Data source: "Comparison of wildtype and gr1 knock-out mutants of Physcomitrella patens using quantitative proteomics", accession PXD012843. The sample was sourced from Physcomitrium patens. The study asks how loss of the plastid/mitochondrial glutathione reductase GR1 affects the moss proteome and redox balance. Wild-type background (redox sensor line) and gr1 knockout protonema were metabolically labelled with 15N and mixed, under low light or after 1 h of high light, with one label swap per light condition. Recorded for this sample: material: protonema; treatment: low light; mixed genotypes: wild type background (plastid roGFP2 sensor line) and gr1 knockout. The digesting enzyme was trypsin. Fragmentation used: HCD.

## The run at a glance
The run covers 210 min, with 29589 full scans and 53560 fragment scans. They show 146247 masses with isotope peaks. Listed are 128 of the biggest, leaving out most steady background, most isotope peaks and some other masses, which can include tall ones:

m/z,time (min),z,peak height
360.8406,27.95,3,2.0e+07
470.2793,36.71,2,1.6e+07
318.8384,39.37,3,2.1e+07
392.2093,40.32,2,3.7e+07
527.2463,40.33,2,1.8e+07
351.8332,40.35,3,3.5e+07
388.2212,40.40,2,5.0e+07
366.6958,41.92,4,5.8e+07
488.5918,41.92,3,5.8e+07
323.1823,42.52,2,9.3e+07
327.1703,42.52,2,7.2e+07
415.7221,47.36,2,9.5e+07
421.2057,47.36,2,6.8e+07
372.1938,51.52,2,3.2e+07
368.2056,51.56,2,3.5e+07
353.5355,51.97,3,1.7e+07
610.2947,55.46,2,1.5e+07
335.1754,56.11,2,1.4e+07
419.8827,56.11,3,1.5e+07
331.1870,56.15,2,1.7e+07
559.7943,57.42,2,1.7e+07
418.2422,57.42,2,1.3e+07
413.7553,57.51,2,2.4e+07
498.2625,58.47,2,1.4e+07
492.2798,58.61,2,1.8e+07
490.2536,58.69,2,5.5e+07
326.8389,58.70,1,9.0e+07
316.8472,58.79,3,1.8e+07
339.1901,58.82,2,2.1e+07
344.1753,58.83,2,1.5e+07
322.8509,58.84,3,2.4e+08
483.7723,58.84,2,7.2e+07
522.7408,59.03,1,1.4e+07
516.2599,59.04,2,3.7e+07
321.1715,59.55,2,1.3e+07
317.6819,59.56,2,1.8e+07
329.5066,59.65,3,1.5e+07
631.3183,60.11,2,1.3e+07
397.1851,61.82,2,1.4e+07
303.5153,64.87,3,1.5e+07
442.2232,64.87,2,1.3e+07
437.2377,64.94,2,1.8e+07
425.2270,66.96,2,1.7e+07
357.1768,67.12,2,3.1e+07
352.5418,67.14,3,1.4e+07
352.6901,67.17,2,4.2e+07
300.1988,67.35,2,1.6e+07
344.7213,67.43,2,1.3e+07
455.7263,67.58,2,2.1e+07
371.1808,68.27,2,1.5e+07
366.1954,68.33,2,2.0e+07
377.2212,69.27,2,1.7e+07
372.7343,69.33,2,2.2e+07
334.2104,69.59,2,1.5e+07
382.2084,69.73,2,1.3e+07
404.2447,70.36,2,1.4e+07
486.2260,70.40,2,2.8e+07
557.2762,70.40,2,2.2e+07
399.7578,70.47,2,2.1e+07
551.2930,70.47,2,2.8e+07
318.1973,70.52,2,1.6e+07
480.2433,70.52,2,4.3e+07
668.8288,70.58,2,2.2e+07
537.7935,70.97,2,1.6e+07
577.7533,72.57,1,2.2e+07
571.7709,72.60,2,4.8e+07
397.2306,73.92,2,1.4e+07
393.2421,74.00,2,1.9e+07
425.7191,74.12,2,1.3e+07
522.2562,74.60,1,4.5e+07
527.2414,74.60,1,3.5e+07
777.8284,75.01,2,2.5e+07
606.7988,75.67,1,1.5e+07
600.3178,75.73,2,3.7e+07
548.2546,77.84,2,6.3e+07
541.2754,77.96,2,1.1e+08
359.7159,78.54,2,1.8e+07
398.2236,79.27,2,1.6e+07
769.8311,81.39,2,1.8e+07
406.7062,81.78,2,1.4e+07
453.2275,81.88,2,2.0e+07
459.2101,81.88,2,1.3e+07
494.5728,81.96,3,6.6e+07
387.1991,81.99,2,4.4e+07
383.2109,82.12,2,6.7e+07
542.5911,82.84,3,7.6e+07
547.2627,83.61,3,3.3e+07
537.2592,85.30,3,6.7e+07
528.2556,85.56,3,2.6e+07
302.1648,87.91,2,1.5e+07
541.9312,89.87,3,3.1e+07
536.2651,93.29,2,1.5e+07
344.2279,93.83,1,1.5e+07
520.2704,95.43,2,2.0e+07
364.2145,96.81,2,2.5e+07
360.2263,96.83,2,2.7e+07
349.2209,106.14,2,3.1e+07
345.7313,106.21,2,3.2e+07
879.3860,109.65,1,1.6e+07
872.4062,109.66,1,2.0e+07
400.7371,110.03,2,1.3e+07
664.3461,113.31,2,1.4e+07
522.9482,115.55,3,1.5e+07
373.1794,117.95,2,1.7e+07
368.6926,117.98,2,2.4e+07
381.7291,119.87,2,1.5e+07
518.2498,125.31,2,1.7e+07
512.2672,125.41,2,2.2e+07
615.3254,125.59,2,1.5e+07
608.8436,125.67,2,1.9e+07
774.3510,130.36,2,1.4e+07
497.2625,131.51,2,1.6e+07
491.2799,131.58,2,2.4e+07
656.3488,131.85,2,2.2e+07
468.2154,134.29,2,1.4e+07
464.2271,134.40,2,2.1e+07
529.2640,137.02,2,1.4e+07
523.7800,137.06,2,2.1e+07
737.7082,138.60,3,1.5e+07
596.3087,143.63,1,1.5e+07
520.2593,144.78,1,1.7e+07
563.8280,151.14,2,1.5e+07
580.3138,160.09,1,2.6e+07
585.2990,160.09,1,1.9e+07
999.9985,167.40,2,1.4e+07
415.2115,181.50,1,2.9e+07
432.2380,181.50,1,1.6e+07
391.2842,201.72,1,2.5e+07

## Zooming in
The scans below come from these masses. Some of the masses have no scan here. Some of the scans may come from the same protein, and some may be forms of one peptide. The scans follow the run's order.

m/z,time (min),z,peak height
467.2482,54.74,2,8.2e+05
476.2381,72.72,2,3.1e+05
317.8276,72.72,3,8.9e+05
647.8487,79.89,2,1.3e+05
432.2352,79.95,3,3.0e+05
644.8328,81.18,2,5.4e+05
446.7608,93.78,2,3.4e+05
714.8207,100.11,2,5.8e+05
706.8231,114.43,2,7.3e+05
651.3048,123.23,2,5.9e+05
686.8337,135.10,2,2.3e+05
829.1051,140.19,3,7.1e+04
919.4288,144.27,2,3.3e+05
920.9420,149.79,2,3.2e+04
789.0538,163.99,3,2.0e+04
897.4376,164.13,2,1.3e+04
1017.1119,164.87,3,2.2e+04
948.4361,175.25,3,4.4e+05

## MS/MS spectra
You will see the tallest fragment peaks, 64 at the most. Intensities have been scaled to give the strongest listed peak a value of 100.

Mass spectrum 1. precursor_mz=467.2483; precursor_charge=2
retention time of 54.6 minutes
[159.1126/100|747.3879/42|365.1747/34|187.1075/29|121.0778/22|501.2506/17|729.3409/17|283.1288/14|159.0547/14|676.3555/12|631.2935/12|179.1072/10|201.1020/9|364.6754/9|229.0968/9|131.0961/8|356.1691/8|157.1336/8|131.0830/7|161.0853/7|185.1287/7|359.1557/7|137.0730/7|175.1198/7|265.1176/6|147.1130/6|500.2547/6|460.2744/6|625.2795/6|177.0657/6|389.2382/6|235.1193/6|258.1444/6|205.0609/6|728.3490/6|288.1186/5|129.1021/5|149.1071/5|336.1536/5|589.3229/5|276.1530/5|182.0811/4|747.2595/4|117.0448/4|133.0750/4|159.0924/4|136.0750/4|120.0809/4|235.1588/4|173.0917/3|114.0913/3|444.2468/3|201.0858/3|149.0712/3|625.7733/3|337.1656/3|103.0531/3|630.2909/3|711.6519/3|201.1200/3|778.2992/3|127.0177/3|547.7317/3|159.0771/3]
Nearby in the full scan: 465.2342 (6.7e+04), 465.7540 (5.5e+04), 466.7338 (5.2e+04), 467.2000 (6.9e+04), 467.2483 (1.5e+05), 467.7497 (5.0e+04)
Ions assigned: 129.1021 y1-H2O, 147.1130 y1, 159.1126 a2, 187.1075 b2, 258.1444 b3, 276.1530 y2, 288.1186 int(ASE), 359.1557 int(ASEA), 389.2382 y3, 460.2744 y4, 589.3229 y5, 676.3555 y6, 747.3879 y7
Peptide call: SVASEALEK
Estimated probability: 0.99
Source protein: NAD(P)H dehydrogenase (quinone) (LOC112274137, A9U3P8)

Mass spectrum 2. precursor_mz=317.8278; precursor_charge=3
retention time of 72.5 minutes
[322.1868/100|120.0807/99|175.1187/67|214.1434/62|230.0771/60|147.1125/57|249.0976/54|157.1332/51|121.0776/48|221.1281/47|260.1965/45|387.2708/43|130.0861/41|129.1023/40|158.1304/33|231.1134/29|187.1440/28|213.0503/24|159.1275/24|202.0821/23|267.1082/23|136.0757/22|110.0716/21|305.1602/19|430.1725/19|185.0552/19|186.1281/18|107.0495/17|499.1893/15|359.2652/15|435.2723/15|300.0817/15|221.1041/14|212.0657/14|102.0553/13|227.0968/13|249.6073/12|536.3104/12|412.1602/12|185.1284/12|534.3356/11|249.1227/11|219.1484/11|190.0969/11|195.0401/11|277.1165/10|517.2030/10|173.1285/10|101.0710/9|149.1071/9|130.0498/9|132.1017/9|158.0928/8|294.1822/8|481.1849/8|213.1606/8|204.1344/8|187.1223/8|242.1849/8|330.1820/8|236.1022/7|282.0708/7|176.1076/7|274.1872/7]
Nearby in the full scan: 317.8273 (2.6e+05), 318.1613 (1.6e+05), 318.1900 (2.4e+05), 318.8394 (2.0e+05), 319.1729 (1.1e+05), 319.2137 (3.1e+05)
Ions assigned: 102.0553 a1, 110.0716 imm(H), 120.0807 imm(F), 136.0757 imm(Y), 158.0928 y1-NH3, 175.1187 y1, 249.0976 b2-H2O, 267.1082 b2, 305.1602 y2-NH3, 322.1868 y2, 412.1602 b3-H2O, 430.1725 b3, 435.2723 y3, 499.1893 b4-H2O, 517.2030 b4
Peptide call: EHYSLFR
Estimated probability: 0.98
Source protein: NADPH-protochlorophyllide oxidoreductase (PpPOR2, Q75WT5)

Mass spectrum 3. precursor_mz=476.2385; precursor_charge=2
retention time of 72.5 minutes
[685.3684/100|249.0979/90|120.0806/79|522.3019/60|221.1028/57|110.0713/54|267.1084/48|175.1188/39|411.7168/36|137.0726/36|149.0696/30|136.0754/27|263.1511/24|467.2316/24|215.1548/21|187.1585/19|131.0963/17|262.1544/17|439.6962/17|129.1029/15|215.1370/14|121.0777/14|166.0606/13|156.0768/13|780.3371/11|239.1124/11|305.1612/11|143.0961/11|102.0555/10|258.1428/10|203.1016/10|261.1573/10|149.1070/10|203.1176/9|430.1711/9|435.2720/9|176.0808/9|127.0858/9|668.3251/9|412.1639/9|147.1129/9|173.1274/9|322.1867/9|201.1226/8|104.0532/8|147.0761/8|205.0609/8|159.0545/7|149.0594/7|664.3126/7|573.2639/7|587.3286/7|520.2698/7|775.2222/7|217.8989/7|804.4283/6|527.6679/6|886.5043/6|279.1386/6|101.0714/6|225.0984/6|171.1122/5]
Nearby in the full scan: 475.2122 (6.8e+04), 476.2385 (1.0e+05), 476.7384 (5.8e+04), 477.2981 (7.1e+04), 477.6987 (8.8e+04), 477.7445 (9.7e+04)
Same neutral mass as scan 2, in a different charge state and at about the same time. Recurring here: that scan's b2, b3, y1, y2 and y3.
Ions assigned: 102.0555 a1, 110.0713 imm(H), 120.0806 imm(F), 136.0754 imm(Y), 173.1274 int(SL-CO), 175.1188 y1, 201.1226 int(SL), 239.1124 a2, 249.0979 b2-H2O, 261.1573 int(LF), 267.1084 b2, 305.1612 y2-NH3, 322.1867 y2, 411.7168 y6++, 412.1639 b3-H2O, 430.1711 b3, 435.2720 y3, 467.2316 precursor-H2O++, 522.3019 y4, 685.3684 y5
Peptide call: EHYSLFR
Estimated probability: 0.99
Source protein: NADPH-protochlorophyllide oxidoreductase (PpPOR2, Q75WT5)

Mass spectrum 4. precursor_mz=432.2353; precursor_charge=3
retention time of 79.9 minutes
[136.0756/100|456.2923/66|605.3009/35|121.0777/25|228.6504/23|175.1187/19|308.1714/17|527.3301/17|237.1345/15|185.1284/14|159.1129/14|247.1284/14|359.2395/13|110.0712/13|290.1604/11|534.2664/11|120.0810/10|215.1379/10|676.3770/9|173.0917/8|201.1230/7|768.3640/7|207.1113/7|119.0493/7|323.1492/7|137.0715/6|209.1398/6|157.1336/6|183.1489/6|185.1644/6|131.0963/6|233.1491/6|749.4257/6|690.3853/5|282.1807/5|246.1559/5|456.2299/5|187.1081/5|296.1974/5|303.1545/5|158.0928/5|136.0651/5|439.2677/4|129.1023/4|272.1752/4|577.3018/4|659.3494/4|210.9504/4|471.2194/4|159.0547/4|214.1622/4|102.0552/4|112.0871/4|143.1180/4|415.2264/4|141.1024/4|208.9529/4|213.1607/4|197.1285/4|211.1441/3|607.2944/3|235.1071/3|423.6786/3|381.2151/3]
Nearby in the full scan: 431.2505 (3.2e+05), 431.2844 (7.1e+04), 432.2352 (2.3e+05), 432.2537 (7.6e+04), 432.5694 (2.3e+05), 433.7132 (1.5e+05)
Ions assigned: 102.0552 imm(E), 110.0712 imm(H), 112.0871 imm(R-NH3), 136.0756 imm(Y), 157.1336 int(LA-CO), 158.0928 y1-NH3, 175.1187 y1, 183.1489 int(PL-CO), 185.1284 int(LA), 207.1113 int(AY-CO), 209.1398 a2, 211.1441 int(PL), 228.6504 y4++, 235.1071 int(AY), 237.1345 b2, 246.1559 y2, 282.1807 int(APL), 290.1604 b3-H2O, 303.1545 b6++, 308.1714 b3, 359.2395 y3, 381.2151 y7++, 439.2677 y4-NH3, 456.2923 y4, 527.3301 y5, 534.2664 b5, 605.3009 b6, 768.3640 b7
Peptide call: HVAPEAYAPLAR
Estimated probability: 0.99
Source protein: Alpha/beta hydrolase fold-5 domain-containing protein (LOC112282501, A0A2K1KHY0)

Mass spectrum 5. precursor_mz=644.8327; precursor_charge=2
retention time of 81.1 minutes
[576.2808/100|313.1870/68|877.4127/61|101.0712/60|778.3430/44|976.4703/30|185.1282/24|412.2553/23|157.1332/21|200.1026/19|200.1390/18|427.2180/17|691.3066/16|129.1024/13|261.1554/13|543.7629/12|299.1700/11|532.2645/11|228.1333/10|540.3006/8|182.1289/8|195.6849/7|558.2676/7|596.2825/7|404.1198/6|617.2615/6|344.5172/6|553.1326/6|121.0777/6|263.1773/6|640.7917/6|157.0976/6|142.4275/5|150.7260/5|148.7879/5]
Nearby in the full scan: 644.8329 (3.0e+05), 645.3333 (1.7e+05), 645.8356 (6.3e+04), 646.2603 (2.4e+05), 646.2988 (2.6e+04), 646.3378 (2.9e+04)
Ions assigned: 101.0712 imm(Q), 129.1024 y1-H2O, 157.1332 a2, 185.1282 b2, 200.1026 int(AQ), 200.1390 int(QV-CO), 228.1333 int(QV), 261.1554 y2, 299.1700 int(AQV), 313.1870 b3, 412.2553 b4, 543.7629 y10-H2O++, 558.2676 y5-H2O, 576.2808 y5, 691.3066 y6, 778.3430 y7, 877.4127 y8, 976.4703 y9
Peptide call: LAQVVSDPSMNK
Estimated probability: 0.99
Source protein: NADPH-protochlorophyllide oxidoreductase (PpPOR2, Q75WT5)

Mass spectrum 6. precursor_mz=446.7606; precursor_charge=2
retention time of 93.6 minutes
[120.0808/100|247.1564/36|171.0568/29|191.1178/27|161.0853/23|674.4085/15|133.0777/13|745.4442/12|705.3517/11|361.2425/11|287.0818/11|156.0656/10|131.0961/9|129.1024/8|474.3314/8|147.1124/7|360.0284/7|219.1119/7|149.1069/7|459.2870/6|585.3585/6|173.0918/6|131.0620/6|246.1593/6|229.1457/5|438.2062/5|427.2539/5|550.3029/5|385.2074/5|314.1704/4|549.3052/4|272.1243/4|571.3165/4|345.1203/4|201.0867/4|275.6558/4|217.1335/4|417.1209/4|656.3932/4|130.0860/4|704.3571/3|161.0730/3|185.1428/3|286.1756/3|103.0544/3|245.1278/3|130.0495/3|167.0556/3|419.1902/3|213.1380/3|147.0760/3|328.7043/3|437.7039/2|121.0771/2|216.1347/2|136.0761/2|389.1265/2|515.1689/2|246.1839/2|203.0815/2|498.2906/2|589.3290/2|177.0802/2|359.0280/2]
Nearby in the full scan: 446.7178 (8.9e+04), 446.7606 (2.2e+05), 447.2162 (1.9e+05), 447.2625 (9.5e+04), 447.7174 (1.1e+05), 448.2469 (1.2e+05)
Ions assigned: 120.0808 imm(F), 129.1024 y1-H2O, 130.0860 y1-NH3, 147.1124 y1, 173.0918 a2, 201.0867 b2, 361.2425 y3, 419.1902 b4, 474.3314 y4
Peptide call: EAFALLTK
Estimated probability: 0.30
Source protein: Pentacotripeptide-repeat region of PRORP domain-containing protein (LOC112281948, A0A7I4FNX8), if the peptide is right

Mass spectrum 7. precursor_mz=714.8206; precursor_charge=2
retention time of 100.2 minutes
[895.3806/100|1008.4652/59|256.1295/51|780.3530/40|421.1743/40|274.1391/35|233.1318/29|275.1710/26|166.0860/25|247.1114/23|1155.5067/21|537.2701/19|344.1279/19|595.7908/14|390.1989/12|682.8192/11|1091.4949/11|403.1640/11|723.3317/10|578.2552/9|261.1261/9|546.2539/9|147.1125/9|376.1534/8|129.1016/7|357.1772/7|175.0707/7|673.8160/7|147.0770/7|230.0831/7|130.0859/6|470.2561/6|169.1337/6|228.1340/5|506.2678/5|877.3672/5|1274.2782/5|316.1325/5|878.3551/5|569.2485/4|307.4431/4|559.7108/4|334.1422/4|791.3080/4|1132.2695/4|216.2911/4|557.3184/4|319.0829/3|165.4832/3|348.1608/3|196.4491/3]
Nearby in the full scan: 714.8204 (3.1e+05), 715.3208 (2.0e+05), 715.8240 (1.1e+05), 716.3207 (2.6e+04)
Ions assigned: 129.1016 y1-H2O, 130.0859 y1-NH3, 147.0770 a2, 147.1125 y1, 175.0707 b2, 233.1318 int(M[Oxidation]I-CO), 247.1114 int(VM[Oxidation]), 256.1295 b3-H2O, 261.1261 int(M[Oxidation]I), 274.1391 b3, 275.1710 y3, 316.1325 int(SVM[Oxidation]-H2O), 334.1422 int(SVM[Oxidation]), 357.1772 b4-CH4SO, 376.1534 int(M[Oxidation]ID), 390.1989 y4, 403.1640 b4-H2O, 421.1743 b4, 537.2701 y5, 546.2539 y11-CH4SO++, 569.2485 y11-H2O++, 578.2552 y11++, 682.8192 precursor-CH4SO++, 723.3317 y7, 780.3530 y8, 877.3672 y9-H2O, 878.3551 y9-NH3, 895.3806 y9, 1008.4652 y10, 1091.4949 y11-CH4SO, 1155.5067 y11
Peptide call: SSVM[Oxidation]IDGGEFDGAK
Estimated probability: 0.99
Source protein: NADPH-protochlorophyllide oxidoreductase (PpPOR2, Q75WT5)

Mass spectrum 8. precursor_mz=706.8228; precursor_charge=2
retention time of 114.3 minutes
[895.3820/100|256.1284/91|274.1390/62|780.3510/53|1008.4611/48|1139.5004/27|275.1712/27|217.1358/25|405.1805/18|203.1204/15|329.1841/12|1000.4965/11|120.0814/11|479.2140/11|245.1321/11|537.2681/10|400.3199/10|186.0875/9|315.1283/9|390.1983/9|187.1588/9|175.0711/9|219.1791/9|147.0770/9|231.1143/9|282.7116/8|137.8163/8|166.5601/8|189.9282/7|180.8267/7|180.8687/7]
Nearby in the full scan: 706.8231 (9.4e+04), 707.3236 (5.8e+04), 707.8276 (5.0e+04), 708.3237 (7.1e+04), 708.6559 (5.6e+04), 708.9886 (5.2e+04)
Relative to scan 7, this peptide measures about 16.00 Da lighter. Shared peaks include that scan's b2, b3, y3, y4, y5, y8, y9 and y10. Shifted by that mass: scan 7's b4 to 405.1805, y11 to 1139.5004.
Ions assigned: 120.0814 imm(F), 147.0770 a2, 175.0711 b2, 203.1204 int(VM-CO), 217.1358 int(MI-CO), 231.1143 int(VM), 245.1321 int(MI), 256.1284 b3-H2O, 274.1390 b3, 275.1712 y3, 390.1983 y4, 405.1805 b4, 537.2681 y5, 780.3510 y8, 895.3820 y9, 1008.4611 y10, 1139.5004 y11
Peptide call: SSVMIDGGEFDGAK
Estimated probability: 0.99
Source protein: NADPH-protochlorophyllide oxidoreductase (PpPOR2, Q75WT5)

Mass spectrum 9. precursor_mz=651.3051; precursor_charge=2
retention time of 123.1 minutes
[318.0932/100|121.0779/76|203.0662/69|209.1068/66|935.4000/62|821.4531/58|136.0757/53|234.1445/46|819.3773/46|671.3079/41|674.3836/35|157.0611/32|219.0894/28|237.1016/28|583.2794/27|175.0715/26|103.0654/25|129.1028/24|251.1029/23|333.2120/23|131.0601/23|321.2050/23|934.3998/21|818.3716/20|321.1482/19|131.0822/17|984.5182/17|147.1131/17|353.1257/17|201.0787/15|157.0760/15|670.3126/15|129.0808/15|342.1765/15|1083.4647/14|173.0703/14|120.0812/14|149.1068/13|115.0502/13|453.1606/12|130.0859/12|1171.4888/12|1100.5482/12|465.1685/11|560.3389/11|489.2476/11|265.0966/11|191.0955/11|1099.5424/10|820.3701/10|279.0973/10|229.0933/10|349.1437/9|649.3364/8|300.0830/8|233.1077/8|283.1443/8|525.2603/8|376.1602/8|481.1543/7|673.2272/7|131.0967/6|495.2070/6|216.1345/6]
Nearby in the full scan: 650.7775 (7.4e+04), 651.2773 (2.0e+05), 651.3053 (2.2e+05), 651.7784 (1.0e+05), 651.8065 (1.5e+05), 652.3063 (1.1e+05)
Ions assigned: 120.0812 imm(F), 129.1028 y1-H2O, 130.0859 y1-NH3, 136.0757 imm(Y), 147.1131 y1, 175.0715 a2, 203.0662 b2, 216.1345 y2-H2O, 234.1445 y2, 300.0830 b3-H2O, 318.0932 b3, 333.2120 y3, 342.1765 int(NNI), 376.1602 int(FNN), 453.1606 a4, 481.1543 b4, 489.2476 int(FNNI), 560.3389 y5, 674.3836 y6, 821.4531 y7, 984.5182 y8, 1099.5424 y9, 1100.5482 y9 13C
Peptide call: SDDYFNNIVSK
Estimated probability: 0.99
Source protein: Alpha/beta hydrolase fold-5 domain-containing protein (LOC112282501, A0A2K1KHY0)

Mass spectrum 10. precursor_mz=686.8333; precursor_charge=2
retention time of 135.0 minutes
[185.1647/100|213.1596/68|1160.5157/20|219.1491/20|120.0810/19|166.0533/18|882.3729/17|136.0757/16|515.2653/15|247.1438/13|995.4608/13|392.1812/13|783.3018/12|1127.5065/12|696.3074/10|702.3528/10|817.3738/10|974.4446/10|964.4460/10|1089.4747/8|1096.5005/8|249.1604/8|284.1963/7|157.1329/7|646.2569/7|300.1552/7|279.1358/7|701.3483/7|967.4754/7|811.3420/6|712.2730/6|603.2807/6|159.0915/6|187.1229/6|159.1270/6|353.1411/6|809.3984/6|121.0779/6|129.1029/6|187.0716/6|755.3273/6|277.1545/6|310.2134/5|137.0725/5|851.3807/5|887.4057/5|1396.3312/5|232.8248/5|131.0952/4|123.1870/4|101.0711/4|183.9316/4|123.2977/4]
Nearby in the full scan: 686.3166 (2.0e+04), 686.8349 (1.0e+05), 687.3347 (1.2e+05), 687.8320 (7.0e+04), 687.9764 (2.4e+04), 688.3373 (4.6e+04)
Ions assigned: 159.0915 imm(W), 166.0533 y1, 185.1647 a2, 187.0716 int(AD), 213.1596 b2, 279.1358 y2, 284.1963 b3, 300.1552 int(LAD), 515.2653 y4, 701.3483 y5, 887.4057 y7, 974.4446 y8, 995.4608 b9, 1089.4747 y9, 1096.5005 y10-CH4SO, 1160.5157 y10
Peptide call: VLADSGEWHVIM[Oxidation]
Estimated probability: 0.99
Source protein: NADPH-protochlorophyllide oxidoreductase (PpPOR2, Q75WT5)

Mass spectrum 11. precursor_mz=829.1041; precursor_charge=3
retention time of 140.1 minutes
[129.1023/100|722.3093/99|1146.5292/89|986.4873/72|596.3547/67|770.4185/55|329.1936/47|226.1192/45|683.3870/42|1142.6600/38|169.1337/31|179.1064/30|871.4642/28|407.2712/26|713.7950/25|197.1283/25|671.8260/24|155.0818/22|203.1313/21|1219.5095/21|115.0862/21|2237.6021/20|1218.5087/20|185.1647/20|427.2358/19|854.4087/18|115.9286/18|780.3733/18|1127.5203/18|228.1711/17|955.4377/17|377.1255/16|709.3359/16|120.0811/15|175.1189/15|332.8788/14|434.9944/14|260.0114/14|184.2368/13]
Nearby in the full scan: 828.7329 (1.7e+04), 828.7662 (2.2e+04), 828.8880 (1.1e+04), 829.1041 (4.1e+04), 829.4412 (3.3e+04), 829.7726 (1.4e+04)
Ions assigned: 120.0811 imm(F), 155.0818 int(GP), 169.1337 int(PV-CO), 175.1189 y1, 197.1283 int(PV), 228.1711 b2, 329.1936 y3, 427.2358 y9-H2O++, 596.3547 y6, 671.8260 y13++, 683.3870 y7, 770.4185 y8, 871.4642 y9, 986.4873 y10, 1142.6600 b12, 1146.5292 y11
Peptide call: VKPFTVVGGSLGPVC[Carbamidomethyl]DTSSPGIGPR picked at isotope +1
Estimated probability: 0.90
Source protein: Phosphatidic acid phosphatase type 2/haloperoxidase domain-containing protein (LOC112283674, A9TAS6)

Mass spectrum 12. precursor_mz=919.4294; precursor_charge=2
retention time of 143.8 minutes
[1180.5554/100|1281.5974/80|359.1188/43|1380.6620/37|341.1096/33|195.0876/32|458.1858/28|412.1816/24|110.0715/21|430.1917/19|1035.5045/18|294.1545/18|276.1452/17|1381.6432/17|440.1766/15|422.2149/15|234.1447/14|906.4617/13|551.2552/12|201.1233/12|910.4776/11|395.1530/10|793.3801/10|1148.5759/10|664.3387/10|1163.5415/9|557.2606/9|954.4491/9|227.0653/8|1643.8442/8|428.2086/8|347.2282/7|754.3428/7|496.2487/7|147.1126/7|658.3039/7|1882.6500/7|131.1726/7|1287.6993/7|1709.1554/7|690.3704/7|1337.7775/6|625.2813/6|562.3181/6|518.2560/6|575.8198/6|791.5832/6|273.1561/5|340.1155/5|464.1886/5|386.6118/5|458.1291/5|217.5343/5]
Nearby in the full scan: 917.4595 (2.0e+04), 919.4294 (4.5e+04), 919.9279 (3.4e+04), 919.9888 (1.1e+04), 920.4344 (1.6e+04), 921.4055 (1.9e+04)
Ions assigned: 201.1233 int(VT), 227.0653 b2-H2O, 341.1096 b3-H2O, 359.1188 b3, 430.1917 a4, 440.1766 b4-H2O, 458.1858 b4, 496.2487 y4, 557.2606 b5, 658.3039 b6, 754.3428 y6, 954.4491 y8, 1163.5415 y10-NH3, 1180.5554 y10, 1281.5974 y11, 1380.6620 y12
Peptide call: EDNVVTPETVEESFSR
Estimated probability: 0.90
Source protein: Alpha/beta hydrolase fold-5 domain-containing protein (LOC112282501, A0A2K1KHY0)

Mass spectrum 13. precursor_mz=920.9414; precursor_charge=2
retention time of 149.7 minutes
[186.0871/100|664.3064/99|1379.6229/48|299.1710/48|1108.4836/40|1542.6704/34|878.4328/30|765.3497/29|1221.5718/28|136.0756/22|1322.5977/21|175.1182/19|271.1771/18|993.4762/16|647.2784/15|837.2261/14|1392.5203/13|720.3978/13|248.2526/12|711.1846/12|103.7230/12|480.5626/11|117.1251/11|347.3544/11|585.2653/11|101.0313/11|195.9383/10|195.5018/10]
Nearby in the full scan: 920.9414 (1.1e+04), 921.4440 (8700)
Ions assigned: 136.0756 imm(Y), 175.1182 y1, 186.0871 b2, 271.1771 a3, 299.1710 b3, 647.2784 y6-NH3, 664.3064 y6, 765.3497 y7, 878.4328 y8, 993.4762 y9, 1108.4836 y10, 1221.5718 y11, 1322.5977 y12, 1379.6229 y13
Peptide call: ANIYGTLDDLTPGGYDR
Estimated probability: 0.99
Source protein: Alpha/beta hydrolase fold-5 domain-containing protein (LOC112282501, A0A2K1KHY0)

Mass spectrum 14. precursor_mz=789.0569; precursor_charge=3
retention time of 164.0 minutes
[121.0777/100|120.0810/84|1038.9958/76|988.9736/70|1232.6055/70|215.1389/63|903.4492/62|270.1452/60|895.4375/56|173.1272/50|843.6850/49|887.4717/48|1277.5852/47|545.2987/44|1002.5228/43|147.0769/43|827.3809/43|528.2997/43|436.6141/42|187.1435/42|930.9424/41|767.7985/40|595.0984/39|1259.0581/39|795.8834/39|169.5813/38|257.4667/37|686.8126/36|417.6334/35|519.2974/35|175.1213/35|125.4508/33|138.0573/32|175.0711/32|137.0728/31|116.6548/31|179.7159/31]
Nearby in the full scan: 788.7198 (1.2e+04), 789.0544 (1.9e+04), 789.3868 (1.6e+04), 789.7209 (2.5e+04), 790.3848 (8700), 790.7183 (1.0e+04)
Ions assigned: 147.0769 a2, 175.0711 b2, 175.1213 y1, 270.1452 b3-H2O, 895.4375 y16++, 903.4492 y8, 1002.5228 y9, 1038.9958 y19++, 1232.6055 y11
Peptide call: SSITDASLEDLTEVIGDEDKAR picked at isotope +1
Estimated probability: 0.90
Source protein: Nucleolar protein 56 (LOC112293418, A9RLI9)

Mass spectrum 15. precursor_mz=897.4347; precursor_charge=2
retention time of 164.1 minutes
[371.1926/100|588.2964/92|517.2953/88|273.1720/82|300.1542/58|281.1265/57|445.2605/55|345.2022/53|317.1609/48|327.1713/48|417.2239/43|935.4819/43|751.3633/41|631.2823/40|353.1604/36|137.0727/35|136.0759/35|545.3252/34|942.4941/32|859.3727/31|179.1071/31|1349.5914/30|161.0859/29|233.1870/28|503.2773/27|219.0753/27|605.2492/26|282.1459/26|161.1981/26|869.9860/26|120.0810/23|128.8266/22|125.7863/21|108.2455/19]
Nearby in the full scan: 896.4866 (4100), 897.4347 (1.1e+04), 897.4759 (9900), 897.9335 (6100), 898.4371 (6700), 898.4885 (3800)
Ions assigned: 136.0759 imm(Y), 282.1459 b3-H2O, 300.1542 b3, 371.1926 b4, 588.2964 y5, 631.2823 b6, 751.3633 y6, 859.3727 b8, 935.4819 y8
Peptide call: [Acetyl]-GSIAMEEVAIYPSEQK
Estimated probability: 0.90
Source protein: Glycosyltransferase (LOC112288752, A0A2K1JTG9)

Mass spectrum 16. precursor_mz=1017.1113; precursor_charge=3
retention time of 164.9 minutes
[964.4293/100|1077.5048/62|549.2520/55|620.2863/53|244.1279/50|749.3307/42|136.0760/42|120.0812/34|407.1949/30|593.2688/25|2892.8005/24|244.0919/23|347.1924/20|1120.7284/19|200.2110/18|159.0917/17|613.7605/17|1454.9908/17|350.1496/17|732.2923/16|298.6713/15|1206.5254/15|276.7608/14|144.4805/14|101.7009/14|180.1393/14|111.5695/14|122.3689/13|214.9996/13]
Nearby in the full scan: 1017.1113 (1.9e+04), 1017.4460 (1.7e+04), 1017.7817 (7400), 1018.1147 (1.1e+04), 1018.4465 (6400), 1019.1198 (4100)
Ions assigned: 120.0812 imm(F), 136.0760 imm(Y), 159.0917 imm(W), 244.0919 int(EN), 244.1279 b3, 347.1924 y3, 350.1496 int(YW), 407.1949 b4, 549.2520 y5, 593.2688 b5, 620.2863 y6, 732.2923 y7-NH3, 749.3307 y7, 964.4293 y9, 1077.5048 y10, 1206.5254 y11
Peptide call: SGVYWSWNNQSGSFENELSQEASDAEK
Estimated probability: 0.90
Source protein: NADPH-protochlorophyllide oxidoreductase (PpPOR2, Q75WT5)

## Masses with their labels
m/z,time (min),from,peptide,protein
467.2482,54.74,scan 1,SVASEALEK,NAD(P)H dehydrogenase (quinone) (A9U3P8)
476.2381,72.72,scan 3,EHYSLFR,PpPOR2
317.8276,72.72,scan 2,EHYSLFR,PpPOR2
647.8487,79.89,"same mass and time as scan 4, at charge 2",HVAPEAYAPLAR,Alpha/beta hydrolase fold-5 domain-containing protein (A0A2K1KHY0)
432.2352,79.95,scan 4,HVAPEAYAPLAR,Alpha/beta hydrolase fold-5 domain-containing protein (A0A2K1KHY0)
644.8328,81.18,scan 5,LAQVVSDPSMNK,PpPOR2
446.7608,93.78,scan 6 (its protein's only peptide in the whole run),EAFALLTK (only a guess),"Pentacotripeptide-repeat region of PRORP domain-containing protein (A0A7I4FNX8), if the peptide is right (rests on one peptide)"
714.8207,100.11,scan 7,SSVM[Oxidation]IDGGEFDGAK,PpPOR2
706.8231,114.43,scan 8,SSVMIDGGEFDGAK,PpPOR2
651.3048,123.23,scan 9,SDDYFNNIVSK,Alpha/beta hydrolase fold-5 domain-containing protein (A0A2K1KHY0)
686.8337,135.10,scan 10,VLADSGEWHVIM[Oxidation],PpPOR2
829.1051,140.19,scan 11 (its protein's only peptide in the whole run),VKPFTVVGGSLGPVC[Carbamidomethyl]DTSSPGIGPR picked at isotope +1,Phosphatidic acid phosphatase type 2/haloperoxidase domain-containing protein (A9TAS6) (rests on one peptide)
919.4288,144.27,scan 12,EDNVVTPETVEESFSR,Alpha/beta hydrolase fold-5 domain-containing protein (A0A2K1KHY0)
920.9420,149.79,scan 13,ANIYGTLDDLTPGGYDR,Alpha/beta hydrolase fold-5 domain-containing protein (A0A2K1KHY0)
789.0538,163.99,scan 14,SSITDASLEDLTEVIGDEDKAR picked at isotope +1,Nucleolar protein 56 (A9RLI9)
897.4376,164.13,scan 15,[Acetyl]-GSIAMEEVAIYPSEQK,Glycosyltransferase (A0A2K1JTG9)
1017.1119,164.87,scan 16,SGVYWSWNNQSGSFENELSQEASDAEK,PpPOR2
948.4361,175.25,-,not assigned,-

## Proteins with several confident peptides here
- Scans 2, 3, 5, 7, 8, 10 and 16: 5 peptides of NADPH-protochlorophyllide oxidoreductase (PpPOR2, Q75WT5). These scans cover residues 107-118, 262-275, 319-325 and 349-387 of its 402 residues.
- Scans 4, 9, 12 and 13: 4 peptides of Alpha/beta hydrolase fold-5 domain-containing protein (LOC112282501, A0A2K1KHY0). These scans cover residues 88-99, 186-201, 240-250 and 428-444 of its 604 residues.